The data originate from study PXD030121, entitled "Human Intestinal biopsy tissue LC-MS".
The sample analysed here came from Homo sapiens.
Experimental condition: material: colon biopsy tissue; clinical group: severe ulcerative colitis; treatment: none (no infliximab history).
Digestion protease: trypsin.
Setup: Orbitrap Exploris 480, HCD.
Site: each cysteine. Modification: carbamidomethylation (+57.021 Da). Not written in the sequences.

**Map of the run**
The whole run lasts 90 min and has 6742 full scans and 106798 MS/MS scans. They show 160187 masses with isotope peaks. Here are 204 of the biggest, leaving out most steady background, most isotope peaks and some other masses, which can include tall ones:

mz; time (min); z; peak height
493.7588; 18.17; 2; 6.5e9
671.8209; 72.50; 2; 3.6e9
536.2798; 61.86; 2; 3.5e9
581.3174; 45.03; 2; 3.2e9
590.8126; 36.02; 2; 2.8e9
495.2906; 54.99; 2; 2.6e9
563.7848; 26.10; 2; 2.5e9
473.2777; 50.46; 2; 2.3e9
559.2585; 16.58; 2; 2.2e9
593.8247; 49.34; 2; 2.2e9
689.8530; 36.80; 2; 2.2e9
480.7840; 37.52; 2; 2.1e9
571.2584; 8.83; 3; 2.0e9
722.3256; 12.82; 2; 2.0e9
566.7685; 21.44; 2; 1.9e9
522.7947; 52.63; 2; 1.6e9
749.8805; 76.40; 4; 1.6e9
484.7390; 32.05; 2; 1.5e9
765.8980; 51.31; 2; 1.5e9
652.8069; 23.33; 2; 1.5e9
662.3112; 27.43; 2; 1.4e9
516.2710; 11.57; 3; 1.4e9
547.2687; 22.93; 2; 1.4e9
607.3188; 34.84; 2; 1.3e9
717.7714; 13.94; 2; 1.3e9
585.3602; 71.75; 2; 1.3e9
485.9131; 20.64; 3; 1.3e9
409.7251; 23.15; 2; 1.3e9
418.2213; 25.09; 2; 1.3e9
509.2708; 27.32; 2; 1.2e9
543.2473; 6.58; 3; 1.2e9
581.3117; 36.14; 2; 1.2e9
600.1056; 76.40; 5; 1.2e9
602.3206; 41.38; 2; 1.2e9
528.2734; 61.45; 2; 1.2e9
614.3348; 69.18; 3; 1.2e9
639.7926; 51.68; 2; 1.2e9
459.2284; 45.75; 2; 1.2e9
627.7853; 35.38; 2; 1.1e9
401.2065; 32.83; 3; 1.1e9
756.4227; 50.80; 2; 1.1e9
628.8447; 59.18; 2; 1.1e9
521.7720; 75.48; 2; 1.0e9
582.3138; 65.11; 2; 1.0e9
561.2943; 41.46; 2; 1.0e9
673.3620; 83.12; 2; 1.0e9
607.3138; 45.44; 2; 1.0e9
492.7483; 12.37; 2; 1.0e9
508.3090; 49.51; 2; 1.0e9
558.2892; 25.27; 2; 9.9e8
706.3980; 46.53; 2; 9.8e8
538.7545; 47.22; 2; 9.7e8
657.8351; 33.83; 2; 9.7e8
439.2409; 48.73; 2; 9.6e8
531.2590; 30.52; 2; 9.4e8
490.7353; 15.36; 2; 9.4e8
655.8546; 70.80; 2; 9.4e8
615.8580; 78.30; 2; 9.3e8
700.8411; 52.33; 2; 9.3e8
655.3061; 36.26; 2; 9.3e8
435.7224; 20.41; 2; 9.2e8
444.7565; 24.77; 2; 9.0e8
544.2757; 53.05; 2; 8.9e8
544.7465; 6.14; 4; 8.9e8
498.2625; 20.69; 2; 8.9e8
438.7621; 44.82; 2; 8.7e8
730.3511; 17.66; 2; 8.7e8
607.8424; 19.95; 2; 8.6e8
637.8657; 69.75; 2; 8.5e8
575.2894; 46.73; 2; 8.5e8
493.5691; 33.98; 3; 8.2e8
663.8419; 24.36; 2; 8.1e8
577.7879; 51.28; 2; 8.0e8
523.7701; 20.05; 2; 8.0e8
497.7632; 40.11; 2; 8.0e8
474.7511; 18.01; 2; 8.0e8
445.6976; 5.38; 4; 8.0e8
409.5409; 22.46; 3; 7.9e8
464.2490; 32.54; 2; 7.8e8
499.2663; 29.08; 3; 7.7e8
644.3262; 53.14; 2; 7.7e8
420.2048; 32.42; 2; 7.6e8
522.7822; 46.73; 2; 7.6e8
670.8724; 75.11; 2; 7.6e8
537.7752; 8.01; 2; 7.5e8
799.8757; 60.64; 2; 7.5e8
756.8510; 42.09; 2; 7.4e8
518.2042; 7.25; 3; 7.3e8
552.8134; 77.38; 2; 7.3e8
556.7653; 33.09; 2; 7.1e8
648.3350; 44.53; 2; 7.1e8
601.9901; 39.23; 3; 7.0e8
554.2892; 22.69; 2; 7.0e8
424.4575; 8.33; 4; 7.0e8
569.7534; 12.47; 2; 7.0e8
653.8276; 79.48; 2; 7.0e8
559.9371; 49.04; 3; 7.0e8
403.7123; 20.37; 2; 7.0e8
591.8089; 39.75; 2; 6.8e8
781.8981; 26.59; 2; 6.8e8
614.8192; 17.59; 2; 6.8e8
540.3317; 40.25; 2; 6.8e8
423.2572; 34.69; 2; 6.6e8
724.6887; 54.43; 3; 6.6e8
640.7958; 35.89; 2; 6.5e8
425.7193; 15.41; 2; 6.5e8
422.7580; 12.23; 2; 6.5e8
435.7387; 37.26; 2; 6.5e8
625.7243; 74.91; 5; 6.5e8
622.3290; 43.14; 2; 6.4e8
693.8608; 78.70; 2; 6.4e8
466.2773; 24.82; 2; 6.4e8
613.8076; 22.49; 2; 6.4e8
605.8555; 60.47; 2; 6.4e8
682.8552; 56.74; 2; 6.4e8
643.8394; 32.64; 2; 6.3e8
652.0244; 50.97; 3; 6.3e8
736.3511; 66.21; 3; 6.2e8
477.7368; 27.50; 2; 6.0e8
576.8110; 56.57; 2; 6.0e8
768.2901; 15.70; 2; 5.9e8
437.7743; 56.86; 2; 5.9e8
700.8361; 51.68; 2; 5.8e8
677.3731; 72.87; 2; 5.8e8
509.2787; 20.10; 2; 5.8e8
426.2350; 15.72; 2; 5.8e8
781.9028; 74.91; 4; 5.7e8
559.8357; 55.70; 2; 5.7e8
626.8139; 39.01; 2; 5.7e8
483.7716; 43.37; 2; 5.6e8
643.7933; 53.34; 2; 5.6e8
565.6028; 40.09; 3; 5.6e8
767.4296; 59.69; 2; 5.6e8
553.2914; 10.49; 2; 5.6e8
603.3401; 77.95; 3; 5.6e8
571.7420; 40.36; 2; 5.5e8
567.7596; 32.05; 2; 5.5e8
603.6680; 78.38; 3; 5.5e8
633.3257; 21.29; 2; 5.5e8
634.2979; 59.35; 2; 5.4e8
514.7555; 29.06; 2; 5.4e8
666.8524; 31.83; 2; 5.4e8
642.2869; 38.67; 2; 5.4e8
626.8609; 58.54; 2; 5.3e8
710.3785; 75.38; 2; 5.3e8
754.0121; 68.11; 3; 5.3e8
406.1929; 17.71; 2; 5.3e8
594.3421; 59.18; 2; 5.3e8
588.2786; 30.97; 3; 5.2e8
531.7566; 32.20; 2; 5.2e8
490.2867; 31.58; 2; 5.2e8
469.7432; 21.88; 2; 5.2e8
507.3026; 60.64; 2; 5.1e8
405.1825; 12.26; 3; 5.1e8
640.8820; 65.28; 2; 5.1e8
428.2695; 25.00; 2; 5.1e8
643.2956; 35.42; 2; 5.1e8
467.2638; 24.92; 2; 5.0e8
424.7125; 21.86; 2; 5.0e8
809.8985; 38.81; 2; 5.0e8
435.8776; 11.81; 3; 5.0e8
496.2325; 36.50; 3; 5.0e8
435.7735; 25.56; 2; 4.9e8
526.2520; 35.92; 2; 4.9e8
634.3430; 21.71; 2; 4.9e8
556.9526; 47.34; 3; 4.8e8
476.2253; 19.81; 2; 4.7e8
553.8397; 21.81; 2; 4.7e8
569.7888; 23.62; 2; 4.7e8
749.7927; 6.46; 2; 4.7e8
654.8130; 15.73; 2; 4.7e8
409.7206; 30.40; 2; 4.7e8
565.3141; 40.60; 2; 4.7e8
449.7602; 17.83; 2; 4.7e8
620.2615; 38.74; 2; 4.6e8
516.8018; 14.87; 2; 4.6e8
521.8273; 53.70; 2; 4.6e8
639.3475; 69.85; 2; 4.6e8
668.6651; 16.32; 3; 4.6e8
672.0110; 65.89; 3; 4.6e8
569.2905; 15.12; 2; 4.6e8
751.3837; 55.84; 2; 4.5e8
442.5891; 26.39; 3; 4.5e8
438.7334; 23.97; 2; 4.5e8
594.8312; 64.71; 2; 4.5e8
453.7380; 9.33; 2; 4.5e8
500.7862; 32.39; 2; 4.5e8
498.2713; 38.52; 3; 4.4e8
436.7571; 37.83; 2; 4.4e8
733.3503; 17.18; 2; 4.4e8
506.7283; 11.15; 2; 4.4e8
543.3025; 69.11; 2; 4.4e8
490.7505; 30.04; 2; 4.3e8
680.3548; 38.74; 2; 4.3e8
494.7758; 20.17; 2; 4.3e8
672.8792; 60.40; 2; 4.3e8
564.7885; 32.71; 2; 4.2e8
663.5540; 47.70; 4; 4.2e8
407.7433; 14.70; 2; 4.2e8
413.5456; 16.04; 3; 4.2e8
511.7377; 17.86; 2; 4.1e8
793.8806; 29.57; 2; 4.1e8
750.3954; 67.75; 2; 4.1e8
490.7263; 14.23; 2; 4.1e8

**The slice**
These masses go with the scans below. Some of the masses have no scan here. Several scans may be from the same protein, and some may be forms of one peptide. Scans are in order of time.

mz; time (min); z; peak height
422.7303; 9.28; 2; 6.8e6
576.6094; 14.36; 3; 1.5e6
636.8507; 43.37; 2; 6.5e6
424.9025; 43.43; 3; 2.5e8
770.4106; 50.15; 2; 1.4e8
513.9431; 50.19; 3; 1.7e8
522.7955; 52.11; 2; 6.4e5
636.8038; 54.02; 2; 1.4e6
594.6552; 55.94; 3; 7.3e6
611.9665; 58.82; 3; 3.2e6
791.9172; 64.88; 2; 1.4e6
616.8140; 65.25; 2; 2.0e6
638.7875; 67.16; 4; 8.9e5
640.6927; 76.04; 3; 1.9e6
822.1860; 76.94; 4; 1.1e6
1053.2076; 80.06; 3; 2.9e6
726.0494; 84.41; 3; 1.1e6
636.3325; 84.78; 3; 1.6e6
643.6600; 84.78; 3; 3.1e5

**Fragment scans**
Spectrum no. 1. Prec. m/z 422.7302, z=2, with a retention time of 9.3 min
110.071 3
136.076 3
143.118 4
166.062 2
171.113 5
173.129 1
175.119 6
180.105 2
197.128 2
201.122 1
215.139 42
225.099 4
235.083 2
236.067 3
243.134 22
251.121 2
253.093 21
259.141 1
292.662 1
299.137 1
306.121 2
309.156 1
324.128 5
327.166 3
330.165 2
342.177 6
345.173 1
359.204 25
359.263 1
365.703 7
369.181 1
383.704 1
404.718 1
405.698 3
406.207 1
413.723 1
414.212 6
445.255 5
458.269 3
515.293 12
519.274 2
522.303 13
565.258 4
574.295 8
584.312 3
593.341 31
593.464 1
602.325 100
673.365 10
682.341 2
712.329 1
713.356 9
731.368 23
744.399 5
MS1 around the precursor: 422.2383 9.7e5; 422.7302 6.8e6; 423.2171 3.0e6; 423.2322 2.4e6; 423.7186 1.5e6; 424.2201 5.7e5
Proposed sequence: IESKDPR [0.95]
Fragment ions: 175.119 y1, 215.139 a2, 243.134 b2, 292.662 y5-H2O++, 330.165 b3, 413.723 prec-H2O++, 414.212 prec-NH3++, 515.293 y4, 584.312 y5-H2O, 602.325 y5, 713.356 y6-H2O, 731.368 y6

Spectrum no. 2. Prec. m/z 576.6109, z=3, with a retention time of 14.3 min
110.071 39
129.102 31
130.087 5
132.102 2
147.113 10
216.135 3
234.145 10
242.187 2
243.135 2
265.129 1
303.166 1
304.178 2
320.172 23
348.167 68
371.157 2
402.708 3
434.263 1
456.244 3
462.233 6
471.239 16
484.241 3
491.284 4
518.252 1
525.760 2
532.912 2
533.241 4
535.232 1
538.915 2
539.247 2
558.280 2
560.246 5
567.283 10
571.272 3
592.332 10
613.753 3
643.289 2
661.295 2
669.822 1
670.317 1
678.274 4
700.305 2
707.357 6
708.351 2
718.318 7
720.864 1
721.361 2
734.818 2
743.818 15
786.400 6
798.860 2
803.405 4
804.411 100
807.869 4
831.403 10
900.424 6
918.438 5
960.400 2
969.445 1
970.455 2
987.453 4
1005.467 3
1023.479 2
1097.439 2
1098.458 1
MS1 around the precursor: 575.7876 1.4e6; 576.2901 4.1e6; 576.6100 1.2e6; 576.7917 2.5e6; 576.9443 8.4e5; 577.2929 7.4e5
Proposed sequence: LKSDEDEERVHEEL [0.90]
Fragment ions: 110.071 imm H, 132.102 y1, 242.187 b2, 243.135 y2-H2O, 538.915 y13+++, 539.247 y13+++ isotope, 669.822 b11++, 700.305 y11++, 734.818 y12-H2O++, 743.818 y12++, 798.860 b13++, 807.869 y13++, 1023.479 y8-NH3

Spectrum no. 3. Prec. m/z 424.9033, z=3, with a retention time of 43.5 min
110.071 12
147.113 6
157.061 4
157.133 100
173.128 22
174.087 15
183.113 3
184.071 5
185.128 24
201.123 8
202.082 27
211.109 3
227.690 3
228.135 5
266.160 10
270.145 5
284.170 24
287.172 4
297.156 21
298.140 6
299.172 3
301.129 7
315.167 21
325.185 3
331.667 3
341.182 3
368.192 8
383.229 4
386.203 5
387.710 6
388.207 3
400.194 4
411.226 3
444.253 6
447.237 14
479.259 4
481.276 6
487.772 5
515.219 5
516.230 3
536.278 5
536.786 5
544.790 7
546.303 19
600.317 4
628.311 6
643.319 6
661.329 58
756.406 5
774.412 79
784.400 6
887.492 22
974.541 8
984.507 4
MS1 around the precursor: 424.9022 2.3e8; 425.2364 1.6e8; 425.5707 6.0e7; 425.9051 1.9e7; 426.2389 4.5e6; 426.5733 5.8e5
Proposed sequence: ALNSIIDVYHK [0.99]
Fragment ions: 110.071 imm H, 147.113 y1, 157.133 a2, 173.128 int(SI-CO), 174.087 int(NS-CO), 183.113 int(SI-H2O), 184.071 int(NS-H2O), 185.128 b2, 201.123 int(SI), 202.082 int(NS), 228.135 int(LN), 266.160 y2-H2O, 284.170 y2, 297.156 int(LNS-H2O), 299.172 b3, 301.129 int(YH), 315.167 int(LNS), 368.192 b4-H2O, 386.203 b4, 387.710 y6++, 400.194 int(VYH), 444.253 y7++, 447.237 y3, 479.259 y8-NH3++, 481.276 b5-H2O, 487.772 y8++, 536.278 y9-NH3++, 544.790 y9++, 546.303 y4, 643.319 y5-H2O, 661.329 y5, 756.406 y6-H2O, 774.412 y6, 887.492 y7, 974.541 y8

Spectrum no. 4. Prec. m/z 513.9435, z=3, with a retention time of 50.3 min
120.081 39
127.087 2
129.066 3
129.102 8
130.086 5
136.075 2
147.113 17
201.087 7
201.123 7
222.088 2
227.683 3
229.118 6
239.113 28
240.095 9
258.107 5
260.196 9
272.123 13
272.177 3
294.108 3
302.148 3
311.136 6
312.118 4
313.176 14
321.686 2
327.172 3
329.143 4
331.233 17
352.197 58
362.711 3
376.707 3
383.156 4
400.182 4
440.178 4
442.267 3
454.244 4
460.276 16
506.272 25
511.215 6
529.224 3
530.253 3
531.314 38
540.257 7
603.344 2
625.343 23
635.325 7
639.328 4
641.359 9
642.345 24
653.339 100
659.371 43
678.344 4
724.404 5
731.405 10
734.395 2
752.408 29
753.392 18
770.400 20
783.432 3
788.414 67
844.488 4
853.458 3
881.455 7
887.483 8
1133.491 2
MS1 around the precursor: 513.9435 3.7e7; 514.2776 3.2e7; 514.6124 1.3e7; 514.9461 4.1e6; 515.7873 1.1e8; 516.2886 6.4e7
Proposed sequence: THLPGFVEQAEALK [0.99]
Fragment ions: 120.081 imm F, 129.102 y1-H2O, 130.086 y1-NH3, 147.113 y1, 201.087 int(AE), 201.123 int(VE-CO), 229.118 int(VE), 239.113 b2, 258.107 int(EQ), 260.196 y2, 272.123 int(AEA), 302.148 int(PGF), 311.136 int(EQA-H2O), 327.172 b6++, 329.143 int(EQA), 331.233 y3, 352.197 b3, 376.707 b7++, 400.182 int(QAEA), 442.267 y4-H2O, 460.276 y4, 506.272 b5, 531.314 y5, 625.343 a6, 635.325 b6-H2O, 641.359 y6-H2O, 642.345 y6-NH3, 653.339 b6, 659.371 y6, 734.395 b7-H2O, 752.408 b7, 770.400 y7-H2O, 788.414 y7, 853.458 a8, 881.455 b8, 887.483 y8

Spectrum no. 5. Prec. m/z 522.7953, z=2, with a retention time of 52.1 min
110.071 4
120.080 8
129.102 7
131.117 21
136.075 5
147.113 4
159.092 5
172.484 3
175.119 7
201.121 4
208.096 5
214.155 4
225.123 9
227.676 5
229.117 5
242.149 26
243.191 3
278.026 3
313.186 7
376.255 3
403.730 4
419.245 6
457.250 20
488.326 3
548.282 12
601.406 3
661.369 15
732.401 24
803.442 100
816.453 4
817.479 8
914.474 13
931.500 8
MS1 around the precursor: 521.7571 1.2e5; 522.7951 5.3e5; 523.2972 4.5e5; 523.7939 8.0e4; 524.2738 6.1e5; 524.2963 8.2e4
Proposed sequence: LQAALEMLR [0.99]
Fragment ions: 175.119 y1, 214.155 a2, 225.123 b2-NH3, 242.149 b2, 313.186 b3, 419.245 y3, 457.250 y8-H2O++, 548.282 y4, 661.369 y5, 732.401 y6, 803.442 y7, 914.474 y8-NH3, 931.500 y8

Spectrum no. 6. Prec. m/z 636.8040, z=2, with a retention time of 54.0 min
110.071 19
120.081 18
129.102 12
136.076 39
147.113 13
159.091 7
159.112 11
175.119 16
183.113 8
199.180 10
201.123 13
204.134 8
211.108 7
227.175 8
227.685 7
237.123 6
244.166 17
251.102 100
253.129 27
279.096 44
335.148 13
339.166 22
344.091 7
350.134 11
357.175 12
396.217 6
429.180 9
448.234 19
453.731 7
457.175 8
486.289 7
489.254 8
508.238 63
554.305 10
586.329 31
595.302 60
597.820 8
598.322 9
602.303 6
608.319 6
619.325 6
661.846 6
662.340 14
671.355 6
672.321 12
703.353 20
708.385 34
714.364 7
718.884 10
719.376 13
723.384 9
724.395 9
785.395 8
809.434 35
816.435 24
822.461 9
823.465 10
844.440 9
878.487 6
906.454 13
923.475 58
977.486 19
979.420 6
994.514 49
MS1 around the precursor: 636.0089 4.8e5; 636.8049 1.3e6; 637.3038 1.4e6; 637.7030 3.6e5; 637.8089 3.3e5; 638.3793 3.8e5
Proposed sequence: DYANTLFICR [0.99]
Fragment ions: 120.081 imm F, 136.076 imm Y, 175.119 y1, 251.102 a2, 279.096 b2, 335.148 y2, 350.134 b3, 396.217 y6-H2O++, 448.234 y3, 453.731 y7-NH3++, 595.302 y4, 708.385 y5, 809.434 y6, 906.454 y7-NH3, 923.475 y7, 977.486 y8-NH3, 994.514 y8

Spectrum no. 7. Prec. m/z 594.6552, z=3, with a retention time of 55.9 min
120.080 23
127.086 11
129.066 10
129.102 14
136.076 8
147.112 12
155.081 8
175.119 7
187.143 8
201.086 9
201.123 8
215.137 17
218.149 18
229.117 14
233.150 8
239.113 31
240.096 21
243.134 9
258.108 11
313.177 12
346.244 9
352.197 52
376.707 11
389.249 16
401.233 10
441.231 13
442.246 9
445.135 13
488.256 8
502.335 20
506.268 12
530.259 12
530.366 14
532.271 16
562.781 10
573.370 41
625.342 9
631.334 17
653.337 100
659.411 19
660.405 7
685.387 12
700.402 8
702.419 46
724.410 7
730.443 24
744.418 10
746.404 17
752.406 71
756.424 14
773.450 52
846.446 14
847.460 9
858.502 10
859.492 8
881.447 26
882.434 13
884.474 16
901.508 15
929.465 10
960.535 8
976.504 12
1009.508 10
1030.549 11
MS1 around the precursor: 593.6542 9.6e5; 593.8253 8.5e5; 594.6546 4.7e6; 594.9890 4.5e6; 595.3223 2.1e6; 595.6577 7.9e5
Compared with scan 4, this peptide measures about 242.14 Da heavier. Recurring here: that scan's b2, b3, b5, b6, b7, b7++, b8 and y1. Moved by the same mass: that scan's y2 to 502.335 (y4 here), y3 to 573.370 (y5 here), y5 to 773.450 (y7 here), y6 to 901.508 (y8 here), y7 to 1030.549 (y9 here).
Proposed sequence: THLPGFVEQAEALK(carb)AK [0.90]
Fragment ions: 120.080 imm F, 127.086 int(PG-CO), 129.102 y1-H2O, 147.112 y1, 155.081 int(PG), 201.086 int(AE), 201.123 y2-NH3, 218.149 y2, 229.117 int(VE), 239.113 b2, 240.096 int(EQ-H2O), 258.108 int(EQ), 352.197 b3, 376.707 b7++, 389.249 y3, 441.231 b8++, 488.256 b5-H2O, 502.335 y4, 506.268 b5, 530.259 int(PGFVE), 573.370 y5, 625.342 a6, 653.337 b6, 685.387 y6-NH3, 724.410 a7, 752.406 b7, 756.424 y7-NH3, 773.450 y7, 881.447 b8, 884.474 y8-NH3, 901.508 y8, 1009.508 b9, 1030.549 y9

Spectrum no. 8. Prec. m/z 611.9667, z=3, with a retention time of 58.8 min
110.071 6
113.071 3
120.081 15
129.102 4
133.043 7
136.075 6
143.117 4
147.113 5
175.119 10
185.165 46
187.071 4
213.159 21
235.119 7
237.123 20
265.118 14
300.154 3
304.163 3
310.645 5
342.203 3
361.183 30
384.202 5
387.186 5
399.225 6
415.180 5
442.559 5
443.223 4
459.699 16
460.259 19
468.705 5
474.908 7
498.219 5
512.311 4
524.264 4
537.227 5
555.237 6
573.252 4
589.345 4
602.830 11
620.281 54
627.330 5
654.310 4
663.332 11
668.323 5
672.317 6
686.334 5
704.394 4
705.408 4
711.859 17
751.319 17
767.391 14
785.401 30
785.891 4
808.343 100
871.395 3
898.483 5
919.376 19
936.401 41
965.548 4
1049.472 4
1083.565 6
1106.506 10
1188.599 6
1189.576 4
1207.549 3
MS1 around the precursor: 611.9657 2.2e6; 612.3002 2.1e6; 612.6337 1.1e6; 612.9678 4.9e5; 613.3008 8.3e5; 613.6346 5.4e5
Proposed sequence: VIEGLDTGLQGMCVGER [0.99]
Fragment ions: 133.043 imm C(cam), 175.119 y1, 185.165 a2, 187.071 int(EG), 213.159 b2, 300.154 int(IEG), 304.163 y2, 310.645 y5++, 342.203 b3, 361.183 y3, 387.186 int(GLDT), 399.225 b4, 415.180 int(EGLD), 443.223 y4-NH3, 459.699 y8-H2O++, 460.259 y4, 468.705 y8++, 512.311 b5, 620.281 y5, 627.330 b6, 751.319 y6, 767.391 b8-H2O, 785.401 b8, 808.343 y7, 898.483 b9, 919.376 y8-NH3, 936.401 y8, 1049.472 y9, 1083.565 b11, 1106.506 y10, 1207.549 y11

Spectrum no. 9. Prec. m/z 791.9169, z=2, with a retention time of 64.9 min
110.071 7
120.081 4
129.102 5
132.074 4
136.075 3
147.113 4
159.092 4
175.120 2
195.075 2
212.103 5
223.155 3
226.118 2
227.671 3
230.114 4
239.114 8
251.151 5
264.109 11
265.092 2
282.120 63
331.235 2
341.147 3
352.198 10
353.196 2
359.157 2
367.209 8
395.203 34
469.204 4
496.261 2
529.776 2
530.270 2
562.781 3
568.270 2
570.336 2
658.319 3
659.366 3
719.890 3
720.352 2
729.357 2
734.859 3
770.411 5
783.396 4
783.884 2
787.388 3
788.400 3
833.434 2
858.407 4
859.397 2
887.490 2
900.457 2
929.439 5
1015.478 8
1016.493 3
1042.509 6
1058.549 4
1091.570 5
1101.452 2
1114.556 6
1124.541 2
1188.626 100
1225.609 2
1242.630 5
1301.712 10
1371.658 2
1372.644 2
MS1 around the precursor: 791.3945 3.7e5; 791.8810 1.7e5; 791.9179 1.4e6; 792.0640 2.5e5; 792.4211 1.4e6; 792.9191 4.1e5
Against scan 4, the neutral mass is about 43.01 Da heavier. Recurring here: that scan's y1, y3, y6 and y8. Shifted by that mass: that scan's b2 to 282.120, b3 to 395.203.
Proposed sequence: (carb)-THLPGFVEQAEALK [0.90]
Fragment ions: 110.071 imm H, 120.081 imm F, 129.102 y1-H2O, 147.113 y1, 223.155 int(HL-CO), 251.151 int(HL), 264.109 b2-H2O, 282.120 b2, 331.235 y3, 367.209 a3, 395.203 b3, 658.319 int(PGFVEQ), 659.366 y6, 719.890 y13++, 770.411 y7-H2O, 783.396 prec-NH3++, 887.490 y8, 1091.570 y10, 1188.626 y11, 1301.712 y12

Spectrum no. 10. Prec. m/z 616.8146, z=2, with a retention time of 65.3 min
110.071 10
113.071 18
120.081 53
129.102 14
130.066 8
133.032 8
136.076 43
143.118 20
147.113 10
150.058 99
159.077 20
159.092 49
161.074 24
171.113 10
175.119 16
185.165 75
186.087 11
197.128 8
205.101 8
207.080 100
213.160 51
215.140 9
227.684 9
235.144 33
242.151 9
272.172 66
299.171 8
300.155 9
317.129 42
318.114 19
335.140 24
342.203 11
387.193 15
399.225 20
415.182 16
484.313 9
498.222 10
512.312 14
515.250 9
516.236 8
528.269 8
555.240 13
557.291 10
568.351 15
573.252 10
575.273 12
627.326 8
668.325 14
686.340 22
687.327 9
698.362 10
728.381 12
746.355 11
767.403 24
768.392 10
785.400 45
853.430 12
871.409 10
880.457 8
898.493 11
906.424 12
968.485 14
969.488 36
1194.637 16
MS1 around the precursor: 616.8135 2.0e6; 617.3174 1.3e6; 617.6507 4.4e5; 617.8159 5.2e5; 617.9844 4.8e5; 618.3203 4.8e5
Compared with scan 8, this peptide measures about 601.26 Da lighter. Shared peaks include that scan's b2, b3, b4, b5, b6, b8 and b9. Moved by the same mass: that scan's y6 to 150.058 (y1 here), y7 to 207.080 (y2 here), y8 to 335.140 (y3 here).
Proposed sequence: VIEGLDTGLQGM [0.99]
Fragment ions: 150.058 y1, 185.165 a2, 207.080 y2, 213.160 b2, 299.171 int(GLQ), 300.155 int(IEG), 317.129 y3-H2O, 318.114 y3-NH3, 335.140 y3, 342.203 b3, 399.225 b4, 415.182 int(EGLD), 484.313 a5, 512.312 b5, 627.326 b6, 728.381 b7, 767.403 b8-H2O, 785.400 b8, 898.493 b9

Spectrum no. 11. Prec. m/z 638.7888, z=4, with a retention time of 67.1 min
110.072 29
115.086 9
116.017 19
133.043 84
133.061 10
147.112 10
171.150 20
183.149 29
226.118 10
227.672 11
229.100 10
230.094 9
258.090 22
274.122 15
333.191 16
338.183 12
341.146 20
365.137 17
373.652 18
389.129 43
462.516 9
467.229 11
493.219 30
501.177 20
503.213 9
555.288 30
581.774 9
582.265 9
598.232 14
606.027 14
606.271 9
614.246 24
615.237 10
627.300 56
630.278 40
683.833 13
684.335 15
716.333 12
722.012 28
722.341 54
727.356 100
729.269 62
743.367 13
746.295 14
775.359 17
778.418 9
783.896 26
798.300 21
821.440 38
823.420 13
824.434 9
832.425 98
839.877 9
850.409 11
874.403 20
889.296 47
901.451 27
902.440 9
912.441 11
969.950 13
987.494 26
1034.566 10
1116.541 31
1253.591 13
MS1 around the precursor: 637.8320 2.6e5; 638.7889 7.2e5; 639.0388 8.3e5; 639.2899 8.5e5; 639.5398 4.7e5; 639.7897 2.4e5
Proposed sequence: MPCPQDCPISLHELMIHCWK [0.95]
Fragment ions: 110.072 imm H, 133.043 imm C(cam), 147.112 y1, 226.118 int(PQ), 229.100 b2, 230.094 int(PC-CO), 258.090 int(PC), 333.191 y2, 338.183 int(SLH), 341.146 int(PQD), 389.129 b3, 493.219 y3, 501.177 int(CPQD), 555.288 y13+++, 598.232 int(PCPQD), 606.027 y19++++, 614.246 b5, 627.300 y9++, 630.278 y4, 683.833 y10++, 684.335 y10++ isotope, 722.012 y17+++, 722.341 y17+++ isotope, 727.356 y11++, 729.269 b6, 743.367 y5, 775.359 y18+++, 783.896 y12++, 823.420 y13-H2O++, 832.425 y13++, 839.877 b14++, 874.403 y6, 889.296 b7, 912.441 y14++, 969.950 y15++, 987.494 y7, 1116.541 y8, 1253.591 y9

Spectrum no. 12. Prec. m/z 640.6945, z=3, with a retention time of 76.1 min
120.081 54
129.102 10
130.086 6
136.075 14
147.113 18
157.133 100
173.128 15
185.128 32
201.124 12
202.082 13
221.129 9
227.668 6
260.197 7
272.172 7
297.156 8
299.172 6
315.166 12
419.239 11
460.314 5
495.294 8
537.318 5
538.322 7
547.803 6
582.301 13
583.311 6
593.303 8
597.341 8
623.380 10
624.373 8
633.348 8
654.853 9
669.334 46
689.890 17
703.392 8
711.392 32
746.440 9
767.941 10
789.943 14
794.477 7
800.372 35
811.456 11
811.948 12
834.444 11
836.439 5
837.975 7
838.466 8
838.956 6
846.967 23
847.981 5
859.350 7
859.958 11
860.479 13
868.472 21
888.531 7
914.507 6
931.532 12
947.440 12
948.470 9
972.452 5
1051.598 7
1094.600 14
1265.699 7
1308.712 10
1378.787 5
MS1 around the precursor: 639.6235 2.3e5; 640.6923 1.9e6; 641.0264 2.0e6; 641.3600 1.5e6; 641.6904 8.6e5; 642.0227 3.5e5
Compared with scan 3, this peptide measures about 647.37 Da heavier. The peaks in common include that scan's b2, b3 and y1. Shifted by that mass, divided by the ion's charge: that scan's y2 to 931.532 (y7 here), y3 to 1094.600 (y8 here), y5 to 1308.712 (y10 here), y6++ to 711.392 (y11++ here), y7++ to 767.941 (y12++ here).
Proposed sequence: ALNSIIDVYHK(carb)YSLIK [0.90]
Fragment ions: 129.102 y1-H2O, 130.086 y1-NH3, 136.075 imm Y, 147.113 y1, 157.133 a2, 173.128 int(SI-CO), 185.128 b2, 201.124 int(SI), 202.082 int(NS), 260.197 y2, 297.156 int(LNS-H2O), 299.172 b3, 315.166 int(LNS), 460.314 y4, 547.803 y8++, 597.341 y9++, 623.380 y5, 654.853 y10++, 711.392 y11++, 767.941 y12++, 794.477 y6, 811.456 y13++, 859.958 y14-NH3++, 868.472 y14++, 914.507 y7-NH3, 931.532 y7, 1094.600 y8, 1308.712 y10

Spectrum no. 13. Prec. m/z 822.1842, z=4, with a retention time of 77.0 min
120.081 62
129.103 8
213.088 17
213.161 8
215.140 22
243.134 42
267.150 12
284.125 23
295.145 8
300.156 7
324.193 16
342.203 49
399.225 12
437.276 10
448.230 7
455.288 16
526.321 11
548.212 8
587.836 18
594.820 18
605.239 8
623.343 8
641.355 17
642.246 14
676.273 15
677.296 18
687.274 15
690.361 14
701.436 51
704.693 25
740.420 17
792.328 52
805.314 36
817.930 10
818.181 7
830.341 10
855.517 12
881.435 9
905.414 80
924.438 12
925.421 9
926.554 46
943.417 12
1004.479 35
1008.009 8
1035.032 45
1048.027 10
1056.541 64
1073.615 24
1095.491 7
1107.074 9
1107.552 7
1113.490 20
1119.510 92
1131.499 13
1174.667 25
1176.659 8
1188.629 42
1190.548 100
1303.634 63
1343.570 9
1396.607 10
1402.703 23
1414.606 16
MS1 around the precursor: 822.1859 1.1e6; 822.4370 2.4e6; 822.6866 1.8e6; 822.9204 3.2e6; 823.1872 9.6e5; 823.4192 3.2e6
Proposed sequence: KGVLFGVPGAFTPGCSK(carb)THLPGFVEQAEALK [0.30]
Fragment ions: 120.081 imm F, 129.103 y1-H2O, 587.836 b12++, 594.820 y11++, 701.436 b7, 704.693 y19+++, 817.930 prec-NH3++++, 818.181 prec-NH3++++ isotope, 855.517 b9, 926.554 b10, 1008.009 y18++, 1048.027 y19-NH3++, 1056.541 y19++, 1073.615 b11, 1174.667 b12, 1188.629 y11

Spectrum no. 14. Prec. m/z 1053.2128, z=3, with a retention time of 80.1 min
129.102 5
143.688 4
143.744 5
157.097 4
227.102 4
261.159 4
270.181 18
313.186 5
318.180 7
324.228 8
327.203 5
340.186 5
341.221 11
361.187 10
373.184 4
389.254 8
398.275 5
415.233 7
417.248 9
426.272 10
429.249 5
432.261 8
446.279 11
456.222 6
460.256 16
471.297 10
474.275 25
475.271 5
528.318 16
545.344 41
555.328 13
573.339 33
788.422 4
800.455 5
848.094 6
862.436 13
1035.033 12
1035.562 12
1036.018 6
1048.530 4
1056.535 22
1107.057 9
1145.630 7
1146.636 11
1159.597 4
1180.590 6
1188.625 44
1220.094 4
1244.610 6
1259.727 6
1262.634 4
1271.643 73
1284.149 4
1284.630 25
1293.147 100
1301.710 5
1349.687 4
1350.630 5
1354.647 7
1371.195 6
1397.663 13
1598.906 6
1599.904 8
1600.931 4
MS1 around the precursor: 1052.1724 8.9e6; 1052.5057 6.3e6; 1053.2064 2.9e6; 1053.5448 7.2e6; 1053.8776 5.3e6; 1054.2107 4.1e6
Proposed sequence: GVLFGVPGAFTPGCSK(carb)THLPGFVEQAEALK [0.30]
Fragment ions: 129.102 a2, 157.097 b2, 261.159 int(LF), 270.181 b3, 318.180 int(LFG), 389.254 a4, 415.233 int(LPGF), 417.248 b4, 446.279 a5, 474.275 b5, 545.344 a6, 555.328 b6-H2O, 573.339 b6, 788.422 y7, 1056.535 y19++, 1107.057 y20++, 1180.590 y21++, 1188.625 y11, 1244.610 y23++, 1284.149 y24-H2O++, 1284.630 y24-NH3++, 1293.147 y24++, 1301.710 y12, 1349.687 b26++, 1371.195 y26++

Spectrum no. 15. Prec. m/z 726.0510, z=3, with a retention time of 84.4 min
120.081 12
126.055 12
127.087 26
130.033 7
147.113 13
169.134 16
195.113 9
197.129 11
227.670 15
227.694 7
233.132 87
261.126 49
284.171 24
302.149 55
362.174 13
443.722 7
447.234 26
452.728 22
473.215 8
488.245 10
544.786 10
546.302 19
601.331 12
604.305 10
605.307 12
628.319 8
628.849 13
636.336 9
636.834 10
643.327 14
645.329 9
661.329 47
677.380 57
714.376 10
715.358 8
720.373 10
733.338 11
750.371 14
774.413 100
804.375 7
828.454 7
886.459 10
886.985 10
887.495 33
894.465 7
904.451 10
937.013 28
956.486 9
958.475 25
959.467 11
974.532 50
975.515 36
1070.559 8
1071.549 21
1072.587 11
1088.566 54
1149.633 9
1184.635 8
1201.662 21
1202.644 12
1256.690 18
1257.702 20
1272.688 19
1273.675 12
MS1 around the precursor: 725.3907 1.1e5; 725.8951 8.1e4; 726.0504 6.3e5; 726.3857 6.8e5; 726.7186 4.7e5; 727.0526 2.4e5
Compared with scan 3, the neutral mass is about 903.44 Da heavier. Recurring here: scan 3's y1, y2, y3, y4, y5, y6, y7 and y8. Moved by the same mass: scan 3's b2 to 1088.566 (b9 here).
Proposed sequence: M(ox)LTELEK(carb)ALNSIIDVYHK [0.90]
Fragment ions: 147.113 y1, 197.129 b2-CH4SO, 233.132 a2, 261.126 b2, 284.171 y2, 362.174 b3, 443.722 b7-H2O++, 447.234 y3, 452.728 b7++, 488.245 b8++, 544.786 b9++, 546.302 y4, 601.331 y10++, 604.305 b5, 643.327 y5-H2O, 645.329 b11++, 661.329 y5, 720.373 prec-NH3+++, 733.338 b6, 774.413 y6, 887.495 y7, 904.451 b7, 974.532 y8, 1070.559 b9-H2O, 1071.549 b9-NH3, 1088.566 b9, 1184.635 y10-NH3, 1201.662 y10, 1272.688 y11

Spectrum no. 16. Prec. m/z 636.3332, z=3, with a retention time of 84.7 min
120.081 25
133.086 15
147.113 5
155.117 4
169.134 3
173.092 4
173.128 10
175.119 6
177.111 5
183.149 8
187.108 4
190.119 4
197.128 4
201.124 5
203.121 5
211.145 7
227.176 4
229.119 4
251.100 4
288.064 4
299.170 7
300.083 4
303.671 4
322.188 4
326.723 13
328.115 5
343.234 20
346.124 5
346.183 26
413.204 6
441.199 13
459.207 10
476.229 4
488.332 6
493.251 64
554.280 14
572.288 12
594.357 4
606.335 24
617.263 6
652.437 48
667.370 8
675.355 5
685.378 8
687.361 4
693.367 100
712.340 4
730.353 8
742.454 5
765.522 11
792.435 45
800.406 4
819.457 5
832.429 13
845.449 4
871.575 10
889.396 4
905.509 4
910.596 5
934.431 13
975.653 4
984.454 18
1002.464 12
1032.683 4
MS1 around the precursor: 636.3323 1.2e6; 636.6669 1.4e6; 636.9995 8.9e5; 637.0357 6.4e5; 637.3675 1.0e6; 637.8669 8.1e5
Proposed sequence: ETDLLLDDSLVSIFGNR [0.99]
Fragment ions: 120.081 imm F, 173.128 int(SL-CO), 175.119 y1, 187.108 int(VS), 201.124 int(SL), 227.176 int(LL), 229.119 int(DL), 303.671 y5++, 328.115 b3-H2O, 346.124 b3, 346.183 y3, 441.199 b4-H2O, 459.207 b4, 476.229 y4-NH3, 493.251 y4, 554.280 b5-H2O, 572.288 b5, 606.335 y5, 667.370 b6-H2O, 675.355 y6-H2O, 685.378 b6, 693.367 y6, 792.435 y7, 800.406 b7, 984.454 b9-H2O, 1002.464 b9

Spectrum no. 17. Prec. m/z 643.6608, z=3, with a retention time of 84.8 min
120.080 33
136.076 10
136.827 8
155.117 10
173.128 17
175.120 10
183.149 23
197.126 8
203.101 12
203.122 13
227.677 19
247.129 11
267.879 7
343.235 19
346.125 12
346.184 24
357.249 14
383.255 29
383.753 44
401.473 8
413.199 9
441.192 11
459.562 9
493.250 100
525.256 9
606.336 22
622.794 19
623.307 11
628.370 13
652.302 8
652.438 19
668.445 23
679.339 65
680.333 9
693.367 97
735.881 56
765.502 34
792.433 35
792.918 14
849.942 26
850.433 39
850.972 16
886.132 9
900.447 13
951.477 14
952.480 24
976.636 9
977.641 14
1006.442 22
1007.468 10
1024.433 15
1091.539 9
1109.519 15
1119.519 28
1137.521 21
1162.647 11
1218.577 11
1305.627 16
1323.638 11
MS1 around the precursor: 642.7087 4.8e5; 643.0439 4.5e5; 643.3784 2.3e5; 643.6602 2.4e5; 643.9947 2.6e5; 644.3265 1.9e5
Relative to scan 16, this peptide measures about 21.98 Da heavier. The peaks in common include that scan's b3, y1, y3, y4, y5, y6 and y7. Moved by the same mass: scan 16's b9 to 1024.433.
Proposed sequence: ETDLLLDDSLVSIFGNR plus a sodium ion in place of a proton (+21.982 Da), site not determined [0.90]
Fragment ions: 120.080 imm F, 175.120 y1, 203.101 a2, 247.129 y4++, 346.125 b3, 346.184 y3, 441.192 b4-H2O, 493.250 y4, 606.336 y5, 622.794 y11++, 679.339 y12++, 693.367 y6, 735.881 y13++, 792.433 y7, 849.942 y15++, 900.447 y16++, 1006.442 b9-H2O, 1024.433 b9, 1119.519 b10-H2O, 1137.521 b10, 1218.577 b11-H2O, 1305.627 b12-H2O, 1323.638 b12

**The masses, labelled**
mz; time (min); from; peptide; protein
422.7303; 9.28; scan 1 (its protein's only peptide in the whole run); IESKDPR; FKTN (rests on one peptide)
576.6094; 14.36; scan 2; LKSDEDEERVHEEL; FKBP10
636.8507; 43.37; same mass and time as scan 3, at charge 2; ALNSIIDVYHK; S100A8
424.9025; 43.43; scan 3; ALNSIIDVYHK; S100A8
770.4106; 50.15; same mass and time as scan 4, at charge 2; THLPGFVEQAEALK; PRDX5
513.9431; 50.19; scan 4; THLPGFVEQAEALK; PRDX5
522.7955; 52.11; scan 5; LQAALEMLR; TRIM5
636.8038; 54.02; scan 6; DYANTLFICR; DIS3L2
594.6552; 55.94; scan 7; THLPGFVEQAEALK(carb)AK; PRDX5
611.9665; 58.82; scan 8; VIEGLDTGLQGMCVGER; FKBP10
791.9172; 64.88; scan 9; (carb)-THLPGFVEQAEALK; PRDX5
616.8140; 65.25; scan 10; VIEGLDTGLQGM; FKBP10
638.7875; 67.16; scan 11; MPCPQDCPISLHELMIHCWK; FYN
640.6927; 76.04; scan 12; ALNSIIDVYHK(carb)YSLIK; S100A8
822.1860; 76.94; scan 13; KGVLFGVPGAFTPGCSK(carb)THLPGFVEQAEALK (only a guess); PRDX5, if the peptide is right
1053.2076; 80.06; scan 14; GVLFGVPGAFTPGCSK(carb)THLPGFVEQAEALK (only a guess); PRDX5, if the peptide is right
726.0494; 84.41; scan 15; M(ox)LTELEK(carb)ALNSIIDVYHK; S100A8
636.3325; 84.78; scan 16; ETDLLLDDSLVSIFGNR; PRDX5
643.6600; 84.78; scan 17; ETDLLLDDSLVSIFGNR and a sodium ion in place of a proton (+21.982 Da), position not fixed by the fragments; PRDX5

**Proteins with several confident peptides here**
- Scans 2, 8 and 10: 3 peptides of Peptidyl-prolyl cis-trans isomerase FKBP10 (FKBP10, Q96AY3). These scans cover residues 435-451 and 569-582 of its 582 residues.
- Scans 3, 12 and 15: 3 peptides of Protein S100-A8 (S100A8, P05109). These scans cover residues 1-23 of its 93 residues.
- Scans 4, 7, 9, 16 and 17: 3 peptides of Peroxiredoxin-5, mitochondrial (PRDX5, P30044). These scans cover residues 103-118 and 160-176 of its 214 residues. Scans 13 and 14 may belong here too.